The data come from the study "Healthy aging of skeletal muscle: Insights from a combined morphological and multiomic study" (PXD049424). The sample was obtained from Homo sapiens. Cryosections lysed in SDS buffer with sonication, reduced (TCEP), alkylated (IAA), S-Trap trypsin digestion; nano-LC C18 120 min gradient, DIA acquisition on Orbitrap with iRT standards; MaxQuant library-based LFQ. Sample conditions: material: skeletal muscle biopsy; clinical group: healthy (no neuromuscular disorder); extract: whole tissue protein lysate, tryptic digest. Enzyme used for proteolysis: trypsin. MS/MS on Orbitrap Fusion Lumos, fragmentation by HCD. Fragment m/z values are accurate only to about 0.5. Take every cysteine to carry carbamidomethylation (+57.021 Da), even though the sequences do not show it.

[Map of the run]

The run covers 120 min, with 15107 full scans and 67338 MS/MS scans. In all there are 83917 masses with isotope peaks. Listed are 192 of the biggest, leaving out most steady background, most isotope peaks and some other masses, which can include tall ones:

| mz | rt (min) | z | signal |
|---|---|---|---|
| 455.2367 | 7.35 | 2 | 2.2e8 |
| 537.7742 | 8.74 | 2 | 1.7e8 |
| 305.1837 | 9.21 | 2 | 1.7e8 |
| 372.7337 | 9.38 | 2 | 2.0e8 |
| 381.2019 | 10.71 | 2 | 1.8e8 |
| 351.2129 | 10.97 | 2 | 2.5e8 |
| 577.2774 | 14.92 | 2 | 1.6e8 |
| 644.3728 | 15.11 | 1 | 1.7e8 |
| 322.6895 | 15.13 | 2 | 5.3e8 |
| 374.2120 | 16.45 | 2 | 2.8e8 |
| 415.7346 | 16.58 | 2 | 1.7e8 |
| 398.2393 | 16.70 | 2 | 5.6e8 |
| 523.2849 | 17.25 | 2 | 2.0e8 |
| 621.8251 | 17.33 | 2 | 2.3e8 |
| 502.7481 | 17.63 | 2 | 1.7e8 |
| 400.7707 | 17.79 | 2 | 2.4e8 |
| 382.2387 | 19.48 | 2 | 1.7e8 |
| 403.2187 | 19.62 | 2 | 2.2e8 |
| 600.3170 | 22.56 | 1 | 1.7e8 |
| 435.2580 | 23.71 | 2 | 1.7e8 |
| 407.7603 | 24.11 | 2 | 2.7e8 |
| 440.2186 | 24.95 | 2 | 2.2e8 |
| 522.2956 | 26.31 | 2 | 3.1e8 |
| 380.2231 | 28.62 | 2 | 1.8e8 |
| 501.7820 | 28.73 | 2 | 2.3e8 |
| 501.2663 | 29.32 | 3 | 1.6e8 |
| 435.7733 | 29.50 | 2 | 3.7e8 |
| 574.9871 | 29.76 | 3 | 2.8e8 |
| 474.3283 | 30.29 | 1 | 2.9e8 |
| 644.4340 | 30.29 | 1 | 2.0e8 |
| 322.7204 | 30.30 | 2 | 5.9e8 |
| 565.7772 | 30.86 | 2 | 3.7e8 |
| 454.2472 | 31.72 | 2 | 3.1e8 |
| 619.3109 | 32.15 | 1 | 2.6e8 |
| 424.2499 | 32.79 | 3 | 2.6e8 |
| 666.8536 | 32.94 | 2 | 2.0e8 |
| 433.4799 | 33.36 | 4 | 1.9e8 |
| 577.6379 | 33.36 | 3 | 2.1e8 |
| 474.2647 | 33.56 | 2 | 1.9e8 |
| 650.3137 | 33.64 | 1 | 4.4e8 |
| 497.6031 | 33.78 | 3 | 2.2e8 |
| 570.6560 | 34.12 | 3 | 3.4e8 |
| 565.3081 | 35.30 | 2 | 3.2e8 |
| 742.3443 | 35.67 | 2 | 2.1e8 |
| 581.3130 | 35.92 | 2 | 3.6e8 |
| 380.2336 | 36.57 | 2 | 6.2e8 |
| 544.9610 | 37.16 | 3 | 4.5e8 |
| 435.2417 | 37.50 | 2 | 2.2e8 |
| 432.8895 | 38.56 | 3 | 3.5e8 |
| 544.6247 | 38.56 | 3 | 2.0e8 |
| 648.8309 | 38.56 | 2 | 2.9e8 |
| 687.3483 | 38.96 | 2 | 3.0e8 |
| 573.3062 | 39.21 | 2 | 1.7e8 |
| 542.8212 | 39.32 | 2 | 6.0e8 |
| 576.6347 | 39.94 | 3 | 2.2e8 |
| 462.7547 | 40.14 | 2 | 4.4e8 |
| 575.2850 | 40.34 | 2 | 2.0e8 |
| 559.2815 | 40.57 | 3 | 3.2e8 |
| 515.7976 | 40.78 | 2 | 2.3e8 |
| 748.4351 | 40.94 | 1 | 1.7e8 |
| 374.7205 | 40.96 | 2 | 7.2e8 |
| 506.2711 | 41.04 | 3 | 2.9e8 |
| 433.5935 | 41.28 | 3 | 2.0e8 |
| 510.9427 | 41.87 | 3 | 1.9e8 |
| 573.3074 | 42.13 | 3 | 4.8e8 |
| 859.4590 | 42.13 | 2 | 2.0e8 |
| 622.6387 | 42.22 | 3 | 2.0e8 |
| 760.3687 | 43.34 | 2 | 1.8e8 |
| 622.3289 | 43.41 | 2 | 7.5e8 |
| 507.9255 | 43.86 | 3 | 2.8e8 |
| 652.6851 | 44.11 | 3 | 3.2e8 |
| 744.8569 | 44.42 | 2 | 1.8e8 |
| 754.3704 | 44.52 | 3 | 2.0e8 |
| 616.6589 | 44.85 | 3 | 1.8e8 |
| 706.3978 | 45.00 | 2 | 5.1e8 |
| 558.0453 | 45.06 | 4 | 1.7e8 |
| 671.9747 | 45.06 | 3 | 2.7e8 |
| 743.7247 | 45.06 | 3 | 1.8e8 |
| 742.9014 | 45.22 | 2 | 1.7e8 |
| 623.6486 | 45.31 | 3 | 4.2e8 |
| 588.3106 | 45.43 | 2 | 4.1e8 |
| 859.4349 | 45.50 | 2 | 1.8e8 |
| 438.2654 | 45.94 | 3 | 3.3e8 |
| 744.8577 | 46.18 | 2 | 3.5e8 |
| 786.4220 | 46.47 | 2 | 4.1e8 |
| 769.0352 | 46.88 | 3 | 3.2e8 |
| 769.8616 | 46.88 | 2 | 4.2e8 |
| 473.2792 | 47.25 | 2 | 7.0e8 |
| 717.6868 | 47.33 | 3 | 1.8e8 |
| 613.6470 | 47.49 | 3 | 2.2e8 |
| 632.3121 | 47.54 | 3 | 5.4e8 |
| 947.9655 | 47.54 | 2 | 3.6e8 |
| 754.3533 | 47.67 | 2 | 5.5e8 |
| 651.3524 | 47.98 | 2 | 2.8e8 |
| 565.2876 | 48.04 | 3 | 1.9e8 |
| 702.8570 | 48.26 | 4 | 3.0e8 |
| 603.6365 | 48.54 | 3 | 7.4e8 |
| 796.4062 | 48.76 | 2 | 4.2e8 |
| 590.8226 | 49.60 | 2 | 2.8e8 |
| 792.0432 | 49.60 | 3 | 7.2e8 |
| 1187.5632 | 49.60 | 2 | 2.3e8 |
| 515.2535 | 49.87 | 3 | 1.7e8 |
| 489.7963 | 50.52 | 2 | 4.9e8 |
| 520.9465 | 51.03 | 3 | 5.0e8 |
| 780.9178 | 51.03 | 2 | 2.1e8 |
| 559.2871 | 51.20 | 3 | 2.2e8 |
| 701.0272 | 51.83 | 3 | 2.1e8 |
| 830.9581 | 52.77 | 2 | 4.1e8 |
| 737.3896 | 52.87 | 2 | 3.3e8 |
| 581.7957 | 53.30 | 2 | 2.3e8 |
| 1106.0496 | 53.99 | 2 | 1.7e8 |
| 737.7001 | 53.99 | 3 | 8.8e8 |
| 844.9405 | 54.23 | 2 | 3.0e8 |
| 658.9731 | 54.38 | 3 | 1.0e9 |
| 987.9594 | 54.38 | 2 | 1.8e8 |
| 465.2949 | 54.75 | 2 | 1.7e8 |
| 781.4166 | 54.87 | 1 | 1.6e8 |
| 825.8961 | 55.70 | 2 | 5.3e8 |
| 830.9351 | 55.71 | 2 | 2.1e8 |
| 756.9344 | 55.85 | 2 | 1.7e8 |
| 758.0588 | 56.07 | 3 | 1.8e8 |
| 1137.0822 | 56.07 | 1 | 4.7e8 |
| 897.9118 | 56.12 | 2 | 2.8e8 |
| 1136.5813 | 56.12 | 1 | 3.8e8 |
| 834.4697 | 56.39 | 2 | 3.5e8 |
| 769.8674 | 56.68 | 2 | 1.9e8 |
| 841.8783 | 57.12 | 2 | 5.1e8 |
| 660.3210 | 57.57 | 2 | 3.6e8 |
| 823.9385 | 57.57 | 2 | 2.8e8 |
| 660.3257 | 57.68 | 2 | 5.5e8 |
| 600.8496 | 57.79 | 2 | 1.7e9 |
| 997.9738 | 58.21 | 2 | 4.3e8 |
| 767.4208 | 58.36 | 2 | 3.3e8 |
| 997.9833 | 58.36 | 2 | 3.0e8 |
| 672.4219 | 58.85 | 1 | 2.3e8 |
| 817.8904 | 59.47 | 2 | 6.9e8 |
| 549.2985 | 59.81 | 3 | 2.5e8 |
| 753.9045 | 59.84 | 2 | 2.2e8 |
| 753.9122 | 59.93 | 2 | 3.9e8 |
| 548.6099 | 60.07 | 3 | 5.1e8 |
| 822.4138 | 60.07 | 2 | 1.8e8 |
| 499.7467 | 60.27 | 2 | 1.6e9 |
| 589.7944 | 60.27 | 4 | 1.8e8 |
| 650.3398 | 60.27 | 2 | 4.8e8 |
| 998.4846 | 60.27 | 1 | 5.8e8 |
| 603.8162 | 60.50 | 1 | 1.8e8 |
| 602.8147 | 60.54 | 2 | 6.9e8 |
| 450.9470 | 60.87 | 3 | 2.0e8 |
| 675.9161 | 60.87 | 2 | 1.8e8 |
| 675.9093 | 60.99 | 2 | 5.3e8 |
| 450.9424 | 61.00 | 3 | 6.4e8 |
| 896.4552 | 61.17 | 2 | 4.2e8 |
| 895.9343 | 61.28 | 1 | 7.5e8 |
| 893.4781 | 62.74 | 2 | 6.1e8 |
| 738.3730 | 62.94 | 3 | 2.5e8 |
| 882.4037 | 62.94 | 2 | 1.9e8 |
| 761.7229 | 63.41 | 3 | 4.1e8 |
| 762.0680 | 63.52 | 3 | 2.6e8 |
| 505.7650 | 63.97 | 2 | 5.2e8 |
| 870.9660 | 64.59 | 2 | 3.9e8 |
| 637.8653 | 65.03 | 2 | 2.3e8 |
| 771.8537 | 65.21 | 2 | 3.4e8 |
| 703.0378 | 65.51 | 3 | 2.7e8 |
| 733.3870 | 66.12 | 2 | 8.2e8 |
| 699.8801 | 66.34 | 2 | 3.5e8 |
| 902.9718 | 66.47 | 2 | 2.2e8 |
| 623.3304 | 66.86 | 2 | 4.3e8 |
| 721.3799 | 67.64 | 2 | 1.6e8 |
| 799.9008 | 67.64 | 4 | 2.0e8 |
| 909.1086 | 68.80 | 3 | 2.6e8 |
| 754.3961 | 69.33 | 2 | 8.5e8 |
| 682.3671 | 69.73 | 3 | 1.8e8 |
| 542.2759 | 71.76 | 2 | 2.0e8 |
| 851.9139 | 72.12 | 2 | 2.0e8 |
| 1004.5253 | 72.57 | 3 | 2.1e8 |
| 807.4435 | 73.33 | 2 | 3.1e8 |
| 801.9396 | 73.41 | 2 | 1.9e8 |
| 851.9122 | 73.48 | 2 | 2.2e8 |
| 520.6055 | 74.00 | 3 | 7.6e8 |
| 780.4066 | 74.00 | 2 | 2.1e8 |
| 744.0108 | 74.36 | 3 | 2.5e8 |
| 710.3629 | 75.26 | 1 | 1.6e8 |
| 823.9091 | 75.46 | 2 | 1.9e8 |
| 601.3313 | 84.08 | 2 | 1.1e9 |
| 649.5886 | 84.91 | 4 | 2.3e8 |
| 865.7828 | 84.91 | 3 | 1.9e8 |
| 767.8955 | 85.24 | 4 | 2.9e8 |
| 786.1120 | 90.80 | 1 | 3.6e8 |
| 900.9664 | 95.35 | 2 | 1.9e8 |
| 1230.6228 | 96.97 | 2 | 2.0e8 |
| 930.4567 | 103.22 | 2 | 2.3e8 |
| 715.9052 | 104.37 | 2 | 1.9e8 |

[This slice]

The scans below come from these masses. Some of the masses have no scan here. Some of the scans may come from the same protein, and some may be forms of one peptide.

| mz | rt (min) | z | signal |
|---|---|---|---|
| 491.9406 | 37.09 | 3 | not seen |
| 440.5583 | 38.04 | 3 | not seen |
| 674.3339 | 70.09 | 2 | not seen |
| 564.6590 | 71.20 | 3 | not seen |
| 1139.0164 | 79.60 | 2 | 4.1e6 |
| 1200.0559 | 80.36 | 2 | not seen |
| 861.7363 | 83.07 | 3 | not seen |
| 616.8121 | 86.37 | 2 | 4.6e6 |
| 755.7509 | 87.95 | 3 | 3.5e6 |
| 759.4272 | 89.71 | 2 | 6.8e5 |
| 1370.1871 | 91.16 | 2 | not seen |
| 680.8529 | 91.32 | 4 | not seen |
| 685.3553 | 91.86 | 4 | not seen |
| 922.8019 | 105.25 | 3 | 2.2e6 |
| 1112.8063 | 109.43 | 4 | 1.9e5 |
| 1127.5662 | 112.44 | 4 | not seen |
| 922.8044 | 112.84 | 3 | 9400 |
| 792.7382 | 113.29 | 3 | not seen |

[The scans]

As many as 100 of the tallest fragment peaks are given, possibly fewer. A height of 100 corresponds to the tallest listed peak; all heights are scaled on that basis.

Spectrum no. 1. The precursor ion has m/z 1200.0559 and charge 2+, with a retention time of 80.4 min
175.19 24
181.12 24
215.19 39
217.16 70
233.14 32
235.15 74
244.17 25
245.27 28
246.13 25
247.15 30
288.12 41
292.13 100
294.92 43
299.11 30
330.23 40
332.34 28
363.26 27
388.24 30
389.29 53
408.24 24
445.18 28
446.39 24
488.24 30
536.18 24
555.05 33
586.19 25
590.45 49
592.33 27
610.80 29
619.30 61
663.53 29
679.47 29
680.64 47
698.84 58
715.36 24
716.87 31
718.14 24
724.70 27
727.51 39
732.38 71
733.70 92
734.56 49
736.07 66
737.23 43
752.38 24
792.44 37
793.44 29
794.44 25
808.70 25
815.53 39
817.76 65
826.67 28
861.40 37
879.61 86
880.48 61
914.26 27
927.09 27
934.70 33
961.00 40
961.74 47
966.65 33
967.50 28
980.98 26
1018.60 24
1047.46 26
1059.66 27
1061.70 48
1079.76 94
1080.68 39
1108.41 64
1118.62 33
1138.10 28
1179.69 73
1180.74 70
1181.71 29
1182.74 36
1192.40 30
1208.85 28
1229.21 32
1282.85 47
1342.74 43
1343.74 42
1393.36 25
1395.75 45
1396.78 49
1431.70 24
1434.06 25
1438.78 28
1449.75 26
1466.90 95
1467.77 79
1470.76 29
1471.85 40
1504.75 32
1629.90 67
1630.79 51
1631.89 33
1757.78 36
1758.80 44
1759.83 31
Peak annotations:
y2 +TD	235.15
y9	1118.62
b2 +SE	217.16
b3 +A	288.12
b6 +PPH	619.30
b7 +I	732.38
b8 +F	879.61
b9 +S	966.65
b10 +I	1079.76
b13 +SDN	1395.75
b14 +A	1466.90
b15 +Y	1629.90
b16 +Q	1757.78
y6-H2O	752.38
b14-NH3	1449.75
a14	1438.78
b8 isotope	880.48
b10 isotope	1080.68
b13 isotope	1396.78
b14 isotope	1467.77
b15 isotope	1630.79
b16 isotope	1758.80
Candidate: SEAPPHIFSISDNAYQYMLTD
Probability correct: 99%
From: Myosin-7 (MYH7, P12883) (or a close relative)

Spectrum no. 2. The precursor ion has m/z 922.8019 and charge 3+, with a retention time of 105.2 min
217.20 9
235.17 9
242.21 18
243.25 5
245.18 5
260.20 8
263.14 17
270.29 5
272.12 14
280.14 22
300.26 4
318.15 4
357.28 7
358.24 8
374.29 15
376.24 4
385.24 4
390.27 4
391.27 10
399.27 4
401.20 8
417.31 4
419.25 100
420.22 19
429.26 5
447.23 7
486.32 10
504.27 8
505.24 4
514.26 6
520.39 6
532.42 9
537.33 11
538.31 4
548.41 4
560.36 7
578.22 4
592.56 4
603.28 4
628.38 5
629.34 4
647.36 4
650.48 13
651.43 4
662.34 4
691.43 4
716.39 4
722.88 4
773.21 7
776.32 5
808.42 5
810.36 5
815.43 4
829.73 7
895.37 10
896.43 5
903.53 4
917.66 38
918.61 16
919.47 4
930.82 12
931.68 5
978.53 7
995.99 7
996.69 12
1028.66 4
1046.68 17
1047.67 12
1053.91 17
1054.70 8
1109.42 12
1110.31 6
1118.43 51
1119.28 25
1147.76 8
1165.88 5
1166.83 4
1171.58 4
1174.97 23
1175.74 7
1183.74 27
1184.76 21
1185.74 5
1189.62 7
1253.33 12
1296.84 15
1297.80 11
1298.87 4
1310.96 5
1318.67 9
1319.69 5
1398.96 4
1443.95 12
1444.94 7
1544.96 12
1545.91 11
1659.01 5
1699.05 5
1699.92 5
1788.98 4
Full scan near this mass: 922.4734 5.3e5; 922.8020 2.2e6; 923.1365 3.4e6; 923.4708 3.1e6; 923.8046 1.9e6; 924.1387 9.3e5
Peak annotations:
y2 +LK	260.20
y3 +N	374.29
y4 +Y	537.33
y5 +L	650.48
y8 +PAV	917.66
y9 +E	1046.68
y10 +H	1183.74
y10++	592.56
y11 +L	1296.84
y12 +F	1443.95
y13 +T	1544.96
y13++	773.21
y15 +ML	1788.98
y15++	895.37
y16++ +A	930.82
y18++ +DM	1053.91
y19++ +E	1118.43
y20++ +I	1174.97
b2 +FD	263.14
b3 +K(+27.99)	419.25
b4 +I	532.42
b6 +ED	776.32
b8 +MA	978.53
b11++ +MLT	662.34
y2-H2O	242.21
y3-NH3	357.28
y4-NH3	520.39
y9-H2O	1028.66
b2-H2O	245.18
b3-H2O	401.20
b4-H2O	514.26
a2	235.17
a3	391.27
a4	504.27
b9 or y19-H2O++	1109.42
b3 isotope	420.22
y4 isotope	538.31
y5 isotope	651.43
y8 isotope	918.61
y9 isotope	1047.67
y10 isotope	1184.76
y11 isotope	1297.80
y12 isotope	1444.94
y13 isotope	1545.91
Candidate: FDK(+27.99)IEDMAMLTFLHEPAVLYNLK
Probability correct: 90%
From: Myosin-7 (MYH7, P12883)

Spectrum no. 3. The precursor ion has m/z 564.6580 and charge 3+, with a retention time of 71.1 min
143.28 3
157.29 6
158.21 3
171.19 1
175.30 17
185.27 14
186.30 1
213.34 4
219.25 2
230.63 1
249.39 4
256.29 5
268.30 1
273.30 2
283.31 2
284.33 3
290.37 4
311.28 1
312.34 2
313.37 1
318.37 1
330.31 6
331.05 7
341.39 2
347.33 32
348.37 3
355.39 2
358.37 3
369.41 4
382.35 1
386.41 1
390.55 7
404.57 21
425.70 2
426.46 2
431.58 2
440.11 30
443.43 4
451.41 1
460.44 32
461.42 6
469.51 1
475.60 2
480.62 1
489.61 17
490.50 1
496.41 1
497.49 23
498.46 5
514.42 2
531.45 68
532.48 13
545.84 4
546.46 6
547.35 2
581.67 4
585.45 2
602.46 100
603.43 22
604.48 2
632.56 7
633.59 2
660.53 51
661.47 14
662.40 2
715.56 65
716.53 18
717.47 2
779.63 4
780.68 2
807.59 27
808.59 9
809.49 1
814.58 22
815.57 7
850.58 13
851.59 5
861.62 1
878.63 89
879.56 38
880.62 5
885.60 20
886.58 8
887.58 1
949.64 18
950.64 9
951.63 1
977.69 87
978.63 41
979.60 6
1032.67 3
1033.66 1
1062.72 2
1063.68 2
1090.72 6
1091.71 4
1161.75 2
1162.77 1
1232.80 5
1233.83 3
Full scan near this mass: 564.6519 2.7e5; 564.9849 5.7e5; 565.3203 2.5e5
Peak annotations:
y1 +R	175.30
y2 +D	290.37
y3 +G	347.33
y4 +I	460.44
y5 +A	531.45
y6 +A	602.46
y7 +I	715.56
y7++	358.37
y8 +V	814.58
y9 +A	885.60
y10 +F	1032.67
b2 +RV	256.29
b3 +I	369.41
b3++	185.27
b4 +Q	497.49
b4++	249.39
b5 +Y	660.53
b6 +F	807.59
b6++	404.57
b7 +A	878.63
b7++	440.11
b8 +V	977.69
b8++	489.61
b9 +I	1090.72
b10 +A	1161.75
b10++	581.67
b11 +A	1232.80
y1-H2O	157.29
y3-NH3	330.31
y5-NH3	514.42
a3	341.39
a5	632.56
a6	779.63
y4 isotope	461.42
b4 isotope	498.46
y5 isotope	532.48
y6 isotope	603.43
b5 isotope	661.47
y7 isotope	716.53
b6 isotope	808.59
y8 isotope	815.57
b7 isotope	879.56
y9 isotope	886.58
b8 isotope	978.63
y10 isotope	1033.66
b9 isotope	1091.71
b10 isotope	1162.77
b11 isotope	1233.83
Candidate: RVIQYFAVIAAIGDR
Probability correct: 99%
From: Myosin-7 (MYH7, P12883)

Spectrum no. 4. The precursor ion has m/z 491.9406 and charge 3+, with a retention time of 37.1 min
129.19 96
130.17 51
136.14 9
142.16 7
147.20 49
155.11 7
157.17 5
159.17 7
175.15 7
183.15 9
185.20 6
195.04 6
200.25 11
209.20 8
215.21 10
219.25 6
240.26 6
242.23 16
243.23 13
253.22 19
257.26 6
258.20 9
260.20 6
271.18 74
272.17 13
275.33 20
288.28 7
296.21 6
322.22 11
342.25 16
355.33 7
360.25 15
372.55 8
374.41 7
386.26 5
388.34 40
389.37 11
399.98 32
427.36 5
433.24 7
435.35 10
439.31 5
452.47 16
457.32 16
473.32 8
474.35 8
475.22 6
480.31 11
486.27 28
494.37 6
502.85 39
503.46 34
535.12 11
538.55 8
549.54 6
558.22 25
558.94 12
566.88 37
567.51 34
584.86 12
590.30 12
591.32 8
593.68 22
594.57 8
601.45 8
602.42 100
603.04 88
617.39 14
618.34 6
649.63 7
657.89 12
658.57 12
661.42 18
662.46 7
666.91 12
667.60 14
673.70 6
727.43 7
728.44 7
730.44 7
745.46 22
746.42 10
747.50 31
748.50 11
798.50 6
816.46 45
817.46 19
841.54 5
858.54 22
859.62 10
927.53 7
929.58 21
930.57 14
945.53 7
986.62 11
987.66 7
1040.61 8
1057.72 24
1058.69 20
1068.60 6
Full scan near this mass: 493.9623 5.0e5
Peak annotations:
y1 +K	147.20
y2 +K	275.33
y3 +L	388.34
y4 +D	503.46
y6 +PF	747.50
y6++	374.41
y7++ +R	452.47
y8++ +T	502.85
y9++ +Q	566.88
y10++ +A	602.42
y11++ +E	666.91
b1 +(+27.99)-L	142.16
b2 +E	271.18
b3 +A	342.25
b6 +QTR	727.43
y1-H2O	129.19
y2-H2O	257.26
y2-NH3	258.20
y6-NH3	730.44
y8-H2O	986.62
b2-H2O	253.22
b9-H2O	1068.60
y3 isotope	389.37
y6 isotope	748.50
Candidate: (+27.99)-LEAQTRPFDLKK
Probability correct: 85%
From: Myosin-7 (MYH7, P12883)

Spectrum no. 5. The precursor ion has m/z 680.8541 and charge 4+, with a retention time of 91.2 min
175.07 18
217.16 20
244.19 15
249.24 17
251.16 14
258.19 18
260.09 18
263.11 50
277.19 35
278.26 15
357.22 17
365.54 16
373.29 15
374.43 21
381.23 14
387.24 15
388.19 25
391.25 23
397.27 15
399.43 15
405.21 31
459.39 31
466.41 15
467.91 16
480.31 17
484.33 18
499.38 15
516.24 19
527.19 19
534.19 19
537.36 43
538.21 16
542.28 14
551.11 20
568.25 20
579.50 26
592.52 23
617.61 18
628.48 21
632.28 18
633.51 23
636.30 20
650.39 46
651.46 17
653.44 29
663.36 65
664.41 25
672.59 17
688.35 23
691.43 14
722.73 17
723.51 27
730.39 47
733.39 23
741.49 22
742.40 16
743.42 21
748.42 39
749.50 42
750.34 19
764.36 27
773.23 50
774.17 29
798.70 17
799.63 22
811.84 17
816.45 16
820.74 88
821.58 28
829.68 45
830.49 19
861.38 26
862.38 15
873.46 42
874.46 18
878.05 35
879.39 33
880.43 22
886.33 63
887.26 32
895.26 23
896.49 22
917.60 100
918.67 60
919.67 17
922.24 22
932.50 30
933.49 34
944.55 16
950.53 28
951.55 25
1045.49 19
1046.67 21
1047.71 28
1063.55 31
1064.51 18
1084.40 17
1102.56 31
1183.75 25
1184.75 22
Against scan 2, the neutral mass is about 46.00 Da lighter. The peaks in common include that scan's y4, y5, y8, y9, y10, y10++, y13++ and y15++. Moved by the same mass: scan 2's b6 to 730.39, b8 to 932.50.
Peak annotations:
y3 +NLK	374.43
y4 +Y	537.36
y5 +L	650.39
y6 +V	749.50
y8 +PA	917.60
y8++	459.39
y9 +E	1046.67
y10 +H	1183.75
y10++	592.52
y13++ +TFL	773.23
y14++ +L	829.68
y15++ +M	895.26
b2 +FD	263.11
b3 +K	391.25
b6 +IED(-18.01)	730.39
b7 +M	861.38
b8 +A	932.50
b9 +M	1063.55
y3-NH3	357.22
b9-H2O	1045.49
y4 isotope	538.21
y5 isotope	651.46
y6 isotope	750.34
b7 isotope	862.38
y8 isotope	918.67
b9 isotope	1064.51
y10 isotope	1184.75
Candidate: FDKIED(-18.01)MAMLTFLHEPAVLYNLK
Probability correct: 55%
Other contenders: FDKIEDMAMLT(-18.01)FLHEPAVLYNLK (confidence 10%); FDKIE(-18.01)DMAMLTFLHEPAVLYNLK (confidence 5%)
From: Myosin-7 (MYH7, P12883), if the peptide is right

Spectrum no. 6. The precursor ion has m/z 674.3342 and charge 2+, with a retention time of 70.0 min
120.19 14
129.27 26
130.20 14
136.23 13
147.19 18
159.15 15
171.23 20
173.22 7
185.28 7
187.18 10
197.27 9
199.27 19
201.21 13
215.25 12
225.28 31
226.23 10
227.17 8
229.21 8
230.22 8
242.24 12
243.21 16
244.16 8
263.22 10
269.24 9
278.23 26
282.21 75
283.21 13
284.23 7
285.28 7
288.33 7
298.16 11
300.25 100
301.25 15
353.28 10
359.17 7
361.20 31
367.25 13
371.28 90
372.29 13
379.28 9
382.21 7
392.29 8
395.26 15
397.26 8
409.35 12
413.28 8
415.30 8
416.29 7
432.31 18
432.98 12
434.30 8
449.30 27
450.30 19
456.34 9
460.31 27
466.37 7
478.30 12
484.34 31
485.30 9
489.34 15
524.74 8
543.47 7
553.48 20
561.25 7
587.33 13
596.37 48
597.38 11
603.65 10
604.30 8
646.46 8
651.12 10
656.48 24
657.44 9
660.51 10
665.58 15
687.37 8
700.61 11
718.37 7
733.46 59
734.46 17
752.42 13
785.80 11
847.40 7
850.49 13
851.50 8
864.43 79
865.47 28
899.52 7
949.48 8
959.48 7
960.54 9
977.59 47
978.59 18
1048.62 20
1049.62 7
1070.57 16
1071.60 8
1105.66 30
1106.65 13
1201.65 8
Peak annotations:
y1 +K	147.19
y2 +M	278.23
y3 +N	392.29
y4 +G	449.30
y5 +F	596.37
y6 +H	733.46
y6++	367.25
y7 +M	864.43
y7++	432.98
y8 +I	977.59
y8++	489.34
y9 +A	1048.62
y9++	524.74
y10 +G	1105.66
y10++	553.48
b2 +(+27.99)-LT	243.21
b3 +G	300.25
b4 +A	371.28
b5 +I	484.34
b7 +MH	752.42
b8 +F	899.52
b10 +GN	1070.57
b11 +M	1201.65
y1-H2O	129.27
y4-NH3	432.31
y7-NH3	847.40
y8-H2O	959.48
y8-NH3	960.54
b2-H2O	225.28
b3-H2O	282.21
b4-H2O	353.28
b5-H2O	466.37
a2	215.25
a5	456.34
precursor-H2O++	665.58
imm F	120.19
b4 isotope	372.29
b5 isotope	485.30
y7 isotope	865.47
y8 isotope	978.59
y9 isotope	1049.62
b10 isotope	1071.60
y10 isotope	1106.65
Candidate: (+27.99)-LTGAIMHFGNMK
Probability correct: 90%
From: Myosin-7 (MYH7, P12883) (or a close relative)

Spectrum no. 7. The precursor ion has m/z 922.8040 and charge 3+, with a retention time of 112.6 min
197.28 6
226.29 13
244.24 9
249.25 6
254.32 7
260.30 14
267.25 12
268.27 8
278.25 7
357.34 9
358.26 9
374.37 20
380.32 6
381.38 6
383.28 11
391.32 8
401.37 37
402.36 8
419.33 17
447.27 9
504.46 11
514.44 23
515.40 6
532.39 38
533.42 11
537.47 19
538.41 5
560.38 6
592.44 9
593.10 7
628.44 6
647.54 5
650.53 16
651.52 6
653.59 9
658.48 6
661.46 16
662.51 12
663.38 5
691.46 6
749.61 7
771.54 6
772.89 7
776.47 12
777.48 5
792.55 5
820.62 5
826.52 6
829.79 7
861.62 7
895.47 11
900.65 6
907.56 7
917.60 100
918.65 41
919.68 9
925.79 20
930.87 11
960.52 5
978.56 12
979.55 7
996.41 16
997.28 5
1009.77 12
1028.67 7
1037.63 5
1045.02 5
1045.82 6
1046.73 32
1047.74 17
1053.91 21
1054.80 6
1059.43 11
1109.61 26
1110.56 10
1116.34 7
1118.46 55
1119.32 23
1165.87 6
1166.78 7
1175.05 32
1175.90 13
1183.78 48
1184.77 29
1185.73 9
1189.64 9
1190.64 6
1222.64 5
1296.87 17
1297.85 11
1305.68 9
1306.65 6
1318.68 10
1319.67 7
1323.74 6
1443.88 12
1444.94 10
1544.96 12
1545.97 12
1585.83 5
Same precursor as scan 2, but 7 min later. A modification may sit on another residue here, which would move the fragments between the two sites. Recurring here: that scan's y11, y12, y13, y15++, y16++, y18++, y19++ and y20++.
Peak annotations:
y2 +LK	260.30
y3 +N	374.37
y4 +Y	537.47
y5 +L	650.53
y6 +V	749.61
y7 +A	820.62
y8 +P	917.60
y9 +E	1046.73
y10 +H	1183.78
y10++	592.44
y11 +L	1296.87
y12 +F	1443.88
y13 +T	1544.96
y14++ +L	829.79
y15++ +M	895.47
y16++ +A	930.87
y17++ +M	996.41
y18++ +D	1053.91
y19++ +E	1118.46
y20++ +I	1175.05
b3 +(+27.99)-FDK	419.33
b4 +I	532.39
b5 +E	661.46
b6 +D	776.47
b7 +M	907.56
b8 +A	978.56
b9 +M	1109.61
b10 +L	1222.64
b11 +T	1323.74
b13++ +FL	792.55
b15++ +HE	925.79
b17++ +PA	1009.77
b18++ +V	1059.43
y3-NH3	357.34
y8-NH3	900.65
y9-H2O	1028.67
y10-NH3	1166.78
b3-H2O	401.37
b4-H2O	514.44
b8-H2O	960.52
b11-H2O	1305.68
b11-H2O++	653.59
a3	391.32
a4	504.46
b4 isotope	533.42
y4 isotope	538.41
y5 isotope	651.52
b6 isotope	777.48
y8 isotope	918.65
b8 isotope	979.55
y9 isotope	1047.74
b9 isotope	1110.56
y10 isotope	1184.77
y11 isotope	1297.85
y12 isotope	1444.94
y13 isotope	1545.97
Candidate: (+27.99)-FDKIEDMAMLTFLHEPAVLYNLK
Probability correct: 65%
From: Myosin-7 (MYH7, P12883), if the peptide is right

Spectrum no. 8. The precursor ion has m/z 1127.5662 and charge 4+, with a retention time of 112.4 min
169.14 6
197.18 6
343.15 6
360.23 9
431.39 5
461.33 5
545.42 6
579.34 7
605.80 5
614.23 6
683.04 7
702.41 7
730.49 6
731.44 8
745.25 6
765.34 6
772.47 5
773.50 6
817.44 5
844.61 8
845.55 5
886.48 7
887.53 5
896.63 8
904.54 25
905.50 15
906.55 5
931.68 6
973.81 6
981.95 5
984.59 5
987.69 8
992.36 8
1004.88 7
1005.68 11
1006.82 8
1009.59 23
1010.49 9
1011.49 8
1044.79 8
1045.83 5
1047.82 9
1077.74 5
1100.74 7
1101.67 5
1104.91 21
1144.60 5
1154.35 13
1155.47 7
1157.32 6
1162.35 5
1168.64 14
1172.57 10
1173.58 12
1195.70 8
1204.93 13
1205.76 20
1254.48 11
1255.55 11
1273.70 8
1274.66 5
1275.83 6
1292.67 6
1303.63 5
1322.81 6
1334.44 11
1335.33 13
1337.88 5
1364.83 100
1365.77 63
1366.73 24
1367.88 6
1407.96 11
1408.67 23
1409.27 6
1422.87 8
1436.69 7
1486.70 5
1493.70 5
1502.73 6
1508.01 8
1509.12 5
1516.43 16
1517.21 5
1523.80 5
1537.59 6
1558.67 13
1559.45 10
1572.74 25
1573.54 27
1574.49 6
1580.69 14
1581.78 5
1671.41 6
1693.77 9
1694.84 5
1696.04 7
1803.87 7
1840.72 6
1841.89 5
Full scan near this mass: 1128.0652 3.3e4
Peak annotations:
y8	904.54
y9 +T	1005.68
y10 +Y	1168.64
y12 +PV	1364.83
y12++	683.04
y17++	1047.82
y18++ +N	1104.91
y19++ +V	1154.35
y21++ +VT	1254.48
y22++ +C	1334.44
y23++ +F	1407.96
b6	765.34
b8 +MI	1009.59
b9 +Y	1172.57
b10 +T	1273.70
b11 +Y	1436.69
b12 +S	1523.80
b13 +G	1580.69
b14 +L	1693.77
b23++	1422.87
b25++ +WL	1572.74
y8-H2O	886.48
y9-H2O	987.69
a9	1144.60
a11	1408.67
y20++ or y30+++	1204.93
y8 isotope	905.50
y9 isotope	1006.82
b8 isotope	1010.49
b10 isotope	1274.66
y12 isotope	1365.77
b13 isotope	1581.78
b14 isotope	1694.84
Candidate: DRYGSWMIYTYSGLFCVTVNPYK(+42.05)WLPVYTPEVVAAYR
Probability correct: 85%
From: Myosin-7 (MYH7, P12883)

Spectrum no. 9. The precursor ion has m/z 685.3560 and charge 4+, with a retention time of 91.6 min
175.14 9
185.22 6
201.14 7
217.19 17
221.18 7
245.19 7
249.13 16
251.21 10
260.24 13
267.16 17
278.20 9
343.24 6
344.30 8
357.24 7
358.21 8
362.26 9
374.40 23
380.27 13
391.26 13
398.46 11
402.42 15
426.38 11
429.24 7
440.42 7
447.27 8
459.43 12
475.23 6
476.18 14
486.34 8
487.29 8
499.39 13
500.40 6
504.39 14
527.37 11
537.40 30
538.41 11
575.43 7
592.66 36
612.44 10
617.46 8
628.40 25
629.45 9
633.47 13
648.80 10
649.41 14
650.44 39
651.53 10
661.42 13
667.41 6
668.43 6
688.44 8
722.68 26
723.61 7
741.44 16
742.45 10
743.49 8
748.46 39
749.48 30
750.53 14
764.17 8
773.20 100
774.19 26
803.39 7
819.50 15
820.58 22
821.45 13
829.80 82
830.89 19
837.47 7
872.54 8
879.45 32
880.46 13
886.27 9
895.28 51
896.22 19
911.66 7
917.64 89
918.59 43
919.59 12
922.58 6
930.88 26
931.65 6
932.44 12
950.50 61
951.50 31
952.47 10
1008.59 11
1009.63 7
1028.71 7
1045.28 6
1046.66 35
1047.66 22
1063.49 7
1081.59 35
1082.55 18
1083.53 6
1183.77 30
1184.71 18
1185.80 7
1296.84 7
Relative to scan 2, this peptide measures about 27.99 Da lighter. Shared peaks include scan 2's y5, y8, y9, y10, y10++, y13++, y15++ and y16++. Moved by the same mass: scan 2's b3 to 391.26, b4 to 504.39, b6 to 748.46, b8 to 950.50.
Peak annotations:
y2 +LK	260.24
y3 +N	374.40
y4 +Y	537.40
y5 +L	650.44
y7 +AV	820.58
y8 +P	917.64
y8++	459.43
y9 +E	1046.66
y10 +H	1183.77
y10++	592.66
y12++ +FL	722.68
y13++ +T	773.20
y14++ +L	829.80
y15++ +M	895.28
y16++ +A	930.88
b3 +FDK	391.26
b4 +I	504.39
b6 +ED	748.46
b7 +M	879.45
b7++	440.42
b8 +A	950.50
b9 +M	1081.59
b15++	911.66
y3-NH3	357.24
y9-H2O	1028.71
y13-H2O++	764.17
b2-H2O	245.19
b4-H2O	486.34
b4-NH3	487.29
b8-H2O	932.44
b9-H2O	1063.49
b5 or y5-NH3	633.47
b11++ or y11++	648.80
y4 isotope	538.41
y5 isotope	651.53
y7 isotope	821.45
b7 isotope	880.46
y8 isotope	918.59
b8 isotope	951.50
y9 isotope	1047.66
b9 isotope	1082.55
y10 isotope	1184.71
Candidate: FDKIEDMAMLTFLHEPAVLYNLK
Probability correct: 99%
From: Myosin-7 (MYH7, P12883)

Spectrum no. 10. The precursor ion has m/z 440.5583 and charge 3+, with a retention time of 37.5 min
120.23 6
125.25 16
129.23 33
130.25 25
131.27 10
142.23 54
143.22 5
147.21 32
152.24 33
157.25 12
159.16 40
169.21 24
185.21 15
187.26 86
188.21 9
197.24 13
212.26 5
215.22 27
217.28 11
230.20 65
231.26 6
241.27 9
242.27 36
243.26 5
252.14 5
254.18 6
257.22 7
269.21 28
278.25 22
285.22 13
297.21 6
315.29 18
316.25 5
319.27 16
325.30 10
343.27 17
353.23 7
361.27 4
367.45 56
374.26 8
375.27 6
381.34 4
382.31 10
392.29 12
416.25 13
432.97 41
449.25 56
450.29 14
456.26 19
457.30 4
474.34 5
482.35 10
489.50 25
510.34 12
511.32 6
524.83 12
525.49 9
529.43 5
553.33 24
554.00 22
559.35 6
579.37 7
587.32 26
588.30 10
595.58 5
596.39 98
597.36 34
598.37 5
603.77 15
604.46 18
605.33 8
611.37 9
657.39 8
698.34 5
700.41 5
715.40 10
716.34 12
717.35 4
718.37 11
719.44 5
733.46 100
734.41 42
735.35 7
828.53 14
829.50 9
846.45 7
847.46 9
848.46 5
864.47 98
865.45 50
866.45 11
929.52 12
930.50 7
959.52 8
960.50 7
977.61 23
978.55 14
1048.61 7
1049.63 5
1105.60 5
Compared with scan 6, this peptide measures about 28.00 Da lighter. Recurring here: scan 6's y7, y7++, y8, y8++, y9, y9++, y10 and y10++. Moved by the same mass: that scan's b2 to 215.22, b4 to 343.27.
Peak annotations:
y1 +K	147.21
y2 +M	278.25
y3 +N	392.29
y4 +G	449.25
y5 +F	596.39
y6 +H	733.46
y6++	367.45
y7 +M	864.47
y7++	432.97
y8 +I	977.61
y8++	489.50
y9 +A	1048.61
y9++	524.83
y10 +G	1105.60
y10++	553.33
y11++ +T	603.77
b2 +LT	215.22
b4 +GA	343.27
y1-H2O	129.23
y3-H2O	374.26
y5-NH3	579.37
y7-NH3	847.46
b2-H2O	197.24
b3-H2O	254.18
b4-H2O	325.30
b6-H2O++	285.22
a2	187.26
a4	315.29
b6 or b11++	587.32
imm F	120.23
y4 isotope	450.29
y5 isotope	597.36
y6 isotope	734.41
y7-NH3 isotope	848.46
y7 isotope	865.45
y8 isotope	978.55
y9 isotope	1049.63
Candidate: LTGAIMHFGNMK
Probability correct: 99%
From: Myosin-7 (MYH7, P12883) (or a close relative)

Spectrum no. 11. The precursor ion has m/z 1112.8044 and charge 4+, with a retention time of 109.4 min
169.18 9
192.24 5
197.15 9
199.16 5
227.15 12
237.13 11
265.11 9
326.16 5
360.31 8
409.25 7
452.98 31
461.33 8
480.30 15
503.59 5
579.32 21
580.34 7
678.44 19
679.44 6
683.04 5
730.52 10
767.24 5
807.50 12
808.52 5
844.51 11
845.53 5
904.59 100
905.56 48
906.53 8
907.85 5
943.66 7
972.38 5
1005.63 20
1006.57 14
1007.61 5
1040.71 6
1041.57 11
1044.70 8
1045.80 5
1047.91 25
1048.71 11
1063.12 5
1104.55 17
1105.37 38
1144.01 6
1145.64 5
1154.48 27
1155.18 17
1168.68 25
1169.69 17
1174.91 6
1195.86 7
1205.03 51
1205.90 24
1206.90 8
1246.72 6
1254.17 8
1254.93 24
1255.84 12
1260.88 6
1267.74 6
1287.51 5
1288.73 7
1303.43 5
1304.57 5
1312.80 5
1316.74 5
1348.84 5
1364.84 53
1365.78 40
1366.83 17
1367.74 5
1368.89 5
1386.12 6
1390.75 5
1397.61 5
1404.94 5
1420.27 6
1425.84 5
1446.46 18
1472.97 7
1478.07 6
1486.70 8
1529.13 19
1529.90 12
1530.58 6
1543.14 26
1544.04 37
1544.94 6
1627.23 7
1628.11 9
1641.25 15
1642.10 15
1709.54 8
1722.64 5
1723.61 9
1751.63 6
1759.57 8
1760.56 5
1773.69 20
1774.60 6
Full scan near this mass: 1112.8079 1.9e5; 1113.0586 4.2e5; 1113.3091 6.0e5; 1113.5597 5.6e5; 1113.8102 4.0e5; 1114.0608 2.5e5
Peak annotations: no ion series assigned
Candidate: no peptide assigned

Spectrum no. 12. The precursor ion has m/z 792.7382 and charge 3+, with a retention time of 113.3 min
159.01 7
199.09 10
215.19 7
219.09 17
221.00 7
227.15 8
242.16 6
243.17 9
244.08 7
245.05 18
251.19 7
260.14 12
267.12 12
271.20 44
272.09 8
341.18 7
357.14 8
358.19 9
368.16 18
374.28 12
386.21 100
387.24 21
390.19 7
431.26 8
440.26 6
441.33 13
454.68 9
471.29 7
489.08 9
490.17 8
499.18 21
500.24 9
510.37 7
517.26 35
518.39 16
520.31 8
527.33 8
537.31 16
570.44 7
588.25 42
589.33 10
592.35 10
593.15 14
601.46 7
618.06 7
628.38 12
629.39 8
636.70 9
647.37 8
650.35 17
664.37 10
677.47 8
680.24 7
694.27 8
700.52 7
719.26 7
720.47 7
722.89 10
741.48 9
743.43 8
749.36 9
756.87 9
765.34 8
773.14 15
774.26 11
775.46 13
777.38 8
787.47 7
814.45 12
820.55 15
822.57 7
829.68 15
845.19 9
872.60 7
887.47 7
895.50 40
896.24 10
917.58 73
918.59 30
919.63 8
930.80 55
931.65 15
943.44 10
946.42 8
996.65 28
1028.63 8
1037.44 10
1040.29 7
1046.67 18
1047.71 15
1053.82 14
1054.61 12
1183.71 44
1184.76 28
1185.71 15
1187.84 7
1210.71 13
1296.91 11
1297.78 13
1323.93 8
Compared with scan 2, this peptide measures about 390.19 Da lighter. Recurring here: scan 2's y8, y9, y10, y10++, y11, y13++, y16++ and y18++. Moved by the same mass: scan 2's b6 to 386.21 (b3 here), b8 to 588.25 (b5 here).
Peak annotations:
y2 +LK	260.14
y3 +N	374.28
y4 +Y	537.31
y5 +L	650.35
y7 +AV	820.55
y8 +P	917.58
y9 +E	1046.67
y10 +H	1183.71
y10++	592.35
y11 +L	1296.91
y13++ +TF	773.14
y14++ +L	829.68
y16++ +AM	930.80
y18++ +DM	1053.82
b2 +(+27.99)-IE	271.20
b3 +D	386.21
b4 +M	517.26
b5 +A	588.25
b6 +M	719.26
y2-H2O	242.16
y4-NH3	520.31
y9-H2O	1028.63
b3-H2O	368.16
b4-H2O	499.18
a3	358.19
a2 or y2-NH3	243.17
b14++ or b7-H2O	814.45
b3 isotope	387.24
b4-H2O isotope	500.24
b4 isotope	518.39
b5 isotope	589.33
y8 isotope	918.59
y9 isotope	1047.71
y10 isotope	1184.76
Candidate: (+27.99)-IEDMAMLTFLHEPAVLYNLK
Probability correct: 90%
From: Myosin-7 (MYH7, P12883)

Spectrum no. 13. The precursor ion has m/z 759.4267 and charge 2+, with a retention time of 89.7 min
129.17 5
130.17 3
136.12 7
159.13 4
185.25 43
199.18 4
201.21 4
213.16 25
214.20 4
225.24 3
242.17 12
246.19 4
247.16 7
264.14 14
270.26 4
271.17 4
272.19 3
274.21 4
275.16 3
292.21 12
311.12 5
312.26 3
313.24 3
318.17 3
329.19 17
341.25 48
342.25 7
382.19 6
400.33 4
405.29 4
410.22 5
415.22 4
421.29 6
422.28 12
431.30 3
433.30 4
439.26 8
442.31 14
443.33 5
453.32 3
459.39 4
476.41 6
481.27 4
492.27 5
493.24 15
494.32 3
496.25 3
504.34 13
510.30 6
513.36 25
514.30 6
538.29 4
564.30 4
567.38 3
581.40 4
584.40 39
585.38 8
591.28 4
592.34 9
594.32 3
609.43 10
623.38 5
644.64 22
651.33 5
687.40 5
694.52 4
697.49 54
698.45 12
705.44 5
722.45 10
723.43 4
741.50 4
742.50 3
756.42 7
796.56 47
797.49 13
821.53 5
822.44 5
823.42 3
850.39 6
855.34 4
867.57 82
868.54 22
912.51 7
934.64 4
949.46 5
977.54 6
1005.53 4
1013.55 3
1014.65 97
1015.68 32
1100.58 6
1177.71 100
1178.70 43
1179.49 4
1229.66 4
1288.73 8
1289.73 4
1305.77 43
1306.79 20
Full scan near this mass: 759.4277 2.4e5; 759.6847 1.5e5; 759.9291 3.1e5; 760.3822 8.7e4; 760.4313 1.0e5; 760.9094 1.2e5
Peak annotations:
y2 +D(-18.01)R	272.19
y3 +G	329.19
y4 +I	442.31
y5 +A	513.36
y6 +A	584.40
y7 +I	697.49
y8 +V	796.56
y9 +A	867.57
y10 +F	1014.65
y11 +Y	1177.71
y12 +Q	1305.77
b2 +VI	213.16
b3 +Q	341.25
b4 +Y	504.34
b5 +F	651.33
b6 +A	722.45
b7 +V	821.53
b8 +I	934.64
y6-NH3	567.38
y12-NH3	1288.73
y12-H2O++	644.64
b6-NH3	705.44
a2	185.25
a4	476.41
a5	623.38
a6	694.52
imm Y	136.12
y4 isotope	443.33
y5 isotope	514.30
y6 isotope	585.38
y7 isotope	698.45
b6 isotope	723.43
y8 isotope	797.49
y9 isotope	868.54
y10 isotope	1015.68
y11 isotope	1178.70
y12-NH3 isotope	1289.73
y12 isotope	1306.79
Candidate: VIQYFAVIAAIGD(-18.01)R
Probability correct: 85%
From: Myosin-7 (MYH7, P12883)

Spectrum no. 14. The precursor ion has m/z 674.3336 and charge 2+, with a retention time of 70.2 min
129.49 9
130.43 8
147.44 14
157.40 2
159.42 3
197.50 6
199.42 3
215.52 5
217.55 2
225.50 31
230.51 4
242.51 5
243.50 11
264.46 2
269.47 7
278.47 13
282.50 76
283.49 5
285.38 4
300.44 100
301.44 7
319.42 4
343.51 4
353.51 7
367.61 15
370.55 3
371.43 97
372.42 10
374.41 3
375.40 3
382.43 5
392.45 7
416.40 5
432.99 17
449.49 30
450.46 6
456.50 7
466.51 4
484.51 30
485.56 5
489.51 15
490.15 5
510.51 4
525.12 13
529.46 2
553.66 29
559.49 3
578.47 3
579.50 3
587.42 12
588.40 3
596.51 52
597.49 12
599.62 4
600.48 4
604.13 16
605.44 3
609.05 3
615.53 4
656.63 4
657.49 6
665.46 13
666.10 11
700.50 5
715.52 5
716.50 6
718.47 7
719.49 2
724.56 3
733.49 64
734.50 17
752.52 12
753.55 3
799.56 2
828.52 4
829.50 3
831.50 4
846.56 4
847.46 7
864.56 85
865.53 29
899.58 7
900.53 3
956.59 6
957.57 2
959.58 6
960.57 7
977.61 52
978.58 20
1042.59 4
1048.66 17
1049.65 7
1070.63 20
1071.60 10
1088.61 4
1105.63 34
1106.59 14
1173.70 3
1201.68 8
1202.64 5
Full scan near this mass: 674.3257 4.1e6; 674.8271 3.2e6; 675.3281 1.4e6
Same precursor as scan 6 and at about the same time. Recurring here: that scan's y7, y7++, y8, y8++, y9, y9++, y10 and y10++.
Peak annotations:
y1 +K	147.44
y2 +M	278.47
y3 +N	392.45
y4 +G	449.49
y5 +F	596.51
y6 +H	733.49
y6++	367.61
y7 +M	864.56
y7++	432.99
y8 +I	977.61
y8++	489.51
y9 +A	1048.66
y9++	525.12
y10 +G	1105.63
y10++	553.66
y11++ +T	604.13
b2 +(+27.99)-LT	243.50
b3 +G	300.44
b4 +A	371.43
b5 +I	484.51
b6 +M	615.53
b7 +H	752.52
b8 +F	899.58
b9 +G	956.59
b10 +N	1070.63
b11 +M	1201.68
y3-H2O	374.41
y5-H2O	578.47
y5-NH3	579.50
y6-NH3	716.50
b2-H2O	225.50
b3-H2O	282.50
b4-H2O	353.51
b5-H2O	466.51
a4	343.51
a5	456.50
precursor-H2O++	665.46
b4 isotope	372.42
y4 isotope	450.46
b5 isotope	485.56
b7 isotope	753.55
y7 isotope	865.53
b8 isotope	900.53
b9 isotope	957.57
y8 isotope	978.58
y9 isotope	1049.65
b10 isotope	1071.60
y10 isotope	1106.59
b11 isotope	1202.64
Candidate: (+27.99)-LTGAIMHFGNMK
Probability correct: 90%
From: Myosin-7 (MYH7, P12883) (or a close relative)

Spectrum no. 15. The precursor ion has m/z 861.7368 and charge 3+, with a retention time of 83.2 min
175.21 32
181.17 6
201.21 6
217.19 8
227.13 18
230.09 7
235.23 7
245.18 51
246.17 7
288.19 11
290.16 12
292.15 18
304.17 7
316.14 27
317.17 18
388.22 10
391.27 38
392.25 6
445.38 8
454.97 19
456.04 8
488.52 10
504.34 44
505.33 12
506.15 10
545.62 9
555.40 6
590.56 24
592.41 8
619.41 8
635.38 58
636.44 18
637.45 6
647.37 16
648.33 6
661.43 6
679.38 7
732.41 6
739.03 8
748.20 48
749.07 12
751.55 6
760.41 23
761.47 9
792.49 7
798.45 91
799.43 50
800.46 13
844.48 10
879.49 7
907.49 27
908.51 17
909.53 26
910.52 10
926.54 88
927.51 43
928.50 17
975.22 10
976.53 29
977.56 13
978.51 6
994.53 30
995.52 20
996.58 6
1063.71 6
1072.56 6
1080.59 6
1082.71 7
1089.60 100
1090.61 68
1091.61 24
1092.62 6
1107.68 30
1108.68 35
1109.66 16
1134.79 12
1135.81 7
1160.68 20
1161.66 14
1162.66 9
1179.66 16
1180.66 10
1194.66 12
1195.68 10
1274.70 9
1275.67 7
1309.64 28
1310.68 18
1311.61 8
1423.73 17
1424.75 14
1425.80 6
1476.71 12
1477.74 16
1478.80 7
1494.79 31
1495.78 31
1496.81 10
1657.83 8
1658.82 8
Peak annotations:
y1 +R	175.21
y2 +D	290.16
y3 +T	391.27
y4 +L	504.34
y5 +M	635.38
y6 +Y	798.45
y7 +Q	926.54
y8 +Y	1089.60
y9 +A	1160.68
y10 +N	1274.70
y12 +SD	1476.71
y19++	1134.79
b2 +S(+27.99)E	245.18
b3 +A	316.14
b6 +PPH	647.37
b7 +I	760.41
b8 +F	907.49
b9 +S	994.53
b10 +I	1107.68
b11 +S	1194.66
b12 +D	1309.64
b13 +N	1423.73
b14 +A	1494.79
b14++	748.20
b15 +Y	1657.83
b17++ +QY	975.22
y7-NH3	909.53
y8-NH3	1072.56
b2-H2O	227.13
b9-H2O	976.53
b14-NH3	1477.74
a2	217.19
a3	288.19
a6	619.41
a7	732.41
a8	879.49
y12++ or b14-H2O++	739.03
y3 isotope	392.25
y4 isotope	505.33
y5 isotope	636.44
b6 isotope	648.33
b7 isotope	761.47
y6 isotope	799.43
y7-NH3 isotope	910.52
y7 isotope	927.51
b9-H2O isotope	977.56
b9 isotope	995.52
y8 isotope	1090.61
y9 isotope	1161.66
b11 isotope	1195.68
y10 isotope	1275.67
b12 isotope	1310.68
b13 isotope	1424.75
b14-NH3 isotope	1478.80
b14 isotope	1495.78
b15 isotope	1658.82
Candidate: S(+27.99)EAPPHIFSISDNAYQYMLTDR
Probability correct: 40%
Other contenders: (+27.99)-SEAPPHIFSISDNAYQYMLTDR (confidence 30%)
From: Myosin-7 (MYH7, P12883) (or a close relative), if the peptide is right

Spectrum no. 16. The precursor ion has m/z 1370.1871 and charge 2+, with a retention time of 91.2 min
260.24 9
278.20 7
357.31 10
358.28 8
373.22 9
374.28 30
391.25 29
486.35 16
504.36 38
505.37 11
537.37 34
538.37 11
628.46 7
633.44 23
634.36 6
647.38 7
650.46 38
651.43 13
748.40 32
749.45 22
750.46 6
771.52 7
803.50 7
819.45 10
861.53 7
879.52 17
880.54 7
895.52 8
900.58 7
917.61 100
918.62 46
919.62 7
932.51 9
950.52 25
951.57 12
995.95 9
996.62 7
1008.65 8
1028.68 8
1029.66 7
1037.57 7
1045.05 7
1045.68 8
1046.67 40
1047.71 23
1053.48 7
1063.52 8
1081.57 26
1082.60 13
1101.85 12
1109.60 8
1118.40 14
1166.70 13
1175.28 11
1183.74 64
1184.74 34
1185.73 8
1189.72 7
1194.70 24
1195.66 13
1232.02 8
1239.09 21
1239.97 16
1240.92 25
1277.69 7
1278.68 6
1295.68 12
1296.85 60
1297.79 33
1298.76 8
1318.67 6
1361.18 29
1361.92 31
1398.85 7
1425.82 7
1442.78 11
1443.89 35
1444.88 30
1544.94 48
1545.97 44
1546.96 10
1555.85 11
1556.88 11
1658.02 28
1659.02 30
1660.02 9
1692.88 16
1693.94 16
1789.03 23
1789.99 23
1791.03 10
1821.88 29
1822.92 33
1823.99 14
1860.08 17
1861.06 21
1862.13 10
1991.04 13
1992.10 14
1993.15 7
Peak annotations: no ion series assigned
Candidate: unidentified

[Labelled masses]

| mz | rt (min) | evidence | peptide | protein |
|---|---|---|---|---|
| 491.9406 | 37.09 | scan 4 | (+27.99)-LEAQTRPFDLKK | MYH7 |
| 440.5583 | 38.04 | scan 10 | LTGAIMHFGNMK | MYH7 (or a close relative) |
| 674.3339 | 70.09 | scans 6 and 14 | (+27.99)-LTGAIMHFGNMK | MYH7 (or a close relative) |
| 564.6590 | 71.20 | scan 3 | RVIQYFAVIAAIGDR | MYH7 |
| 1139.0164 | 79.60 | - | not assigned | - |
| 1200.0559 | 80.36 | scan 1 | SEAPPHIFSISDNAYQYMLTD | MYH7 (or a close relative) |
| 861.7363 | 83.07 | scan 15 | S(+27.99)EAPPHIFSISDNAYQYMLTDR (only a guess) | MYH7 (or a close relative), if the peptide is right |
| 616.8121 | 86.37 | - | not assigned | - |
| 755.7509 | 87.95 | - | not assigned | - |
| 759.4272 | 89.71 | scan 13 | VIQYFAVIAAIGD(-18.01)R | MYH7 |
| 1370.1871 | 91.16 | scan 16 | not assigned | - |
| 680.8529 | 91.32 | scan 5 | FDKIED(-18.01)MAMLTFLHEPAVLYNLK (uncertain) | MYH7, if the peptide is right |
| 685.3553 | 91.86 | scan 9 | FDKIEDMAMLTFLHEPAVLYNLK | MYH7 |
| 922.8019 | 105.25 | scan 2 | FDK(+27.99)IEDMAMLTFLHEPAVLYNLK | MYH7 |
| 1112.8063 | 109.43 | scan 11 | not assigned | - |
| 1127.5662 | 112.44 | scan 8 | DRYGSWMIYTYSGLFCVTVNPYK(+42.05)WLPVYTPEVVAAYR | MYH7 |
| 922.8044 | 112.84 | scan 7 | (+27.99)-FDKIEDMAMLTFLHEPAVLYNLK (uncertain) | MYH7, if the peptide is right |
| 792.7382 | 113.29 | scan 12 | (+27.99)-IEDMAMLTFLHEPAVLYNLK | MYH7 |

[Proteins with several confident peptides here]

- Scans 1, 2, 3, 4, 6, 8, 9, 10, 12, 13 and 14: 8 peptides of Myosin-7 (MYH7, P12883). These scans cover residues 24-35, 84-143, 148-168, 190-204 and 352-363 of its 1935 residues. 2 of the peptides could also come from a close relative. Scans 5, 7 and 15 may belong here too.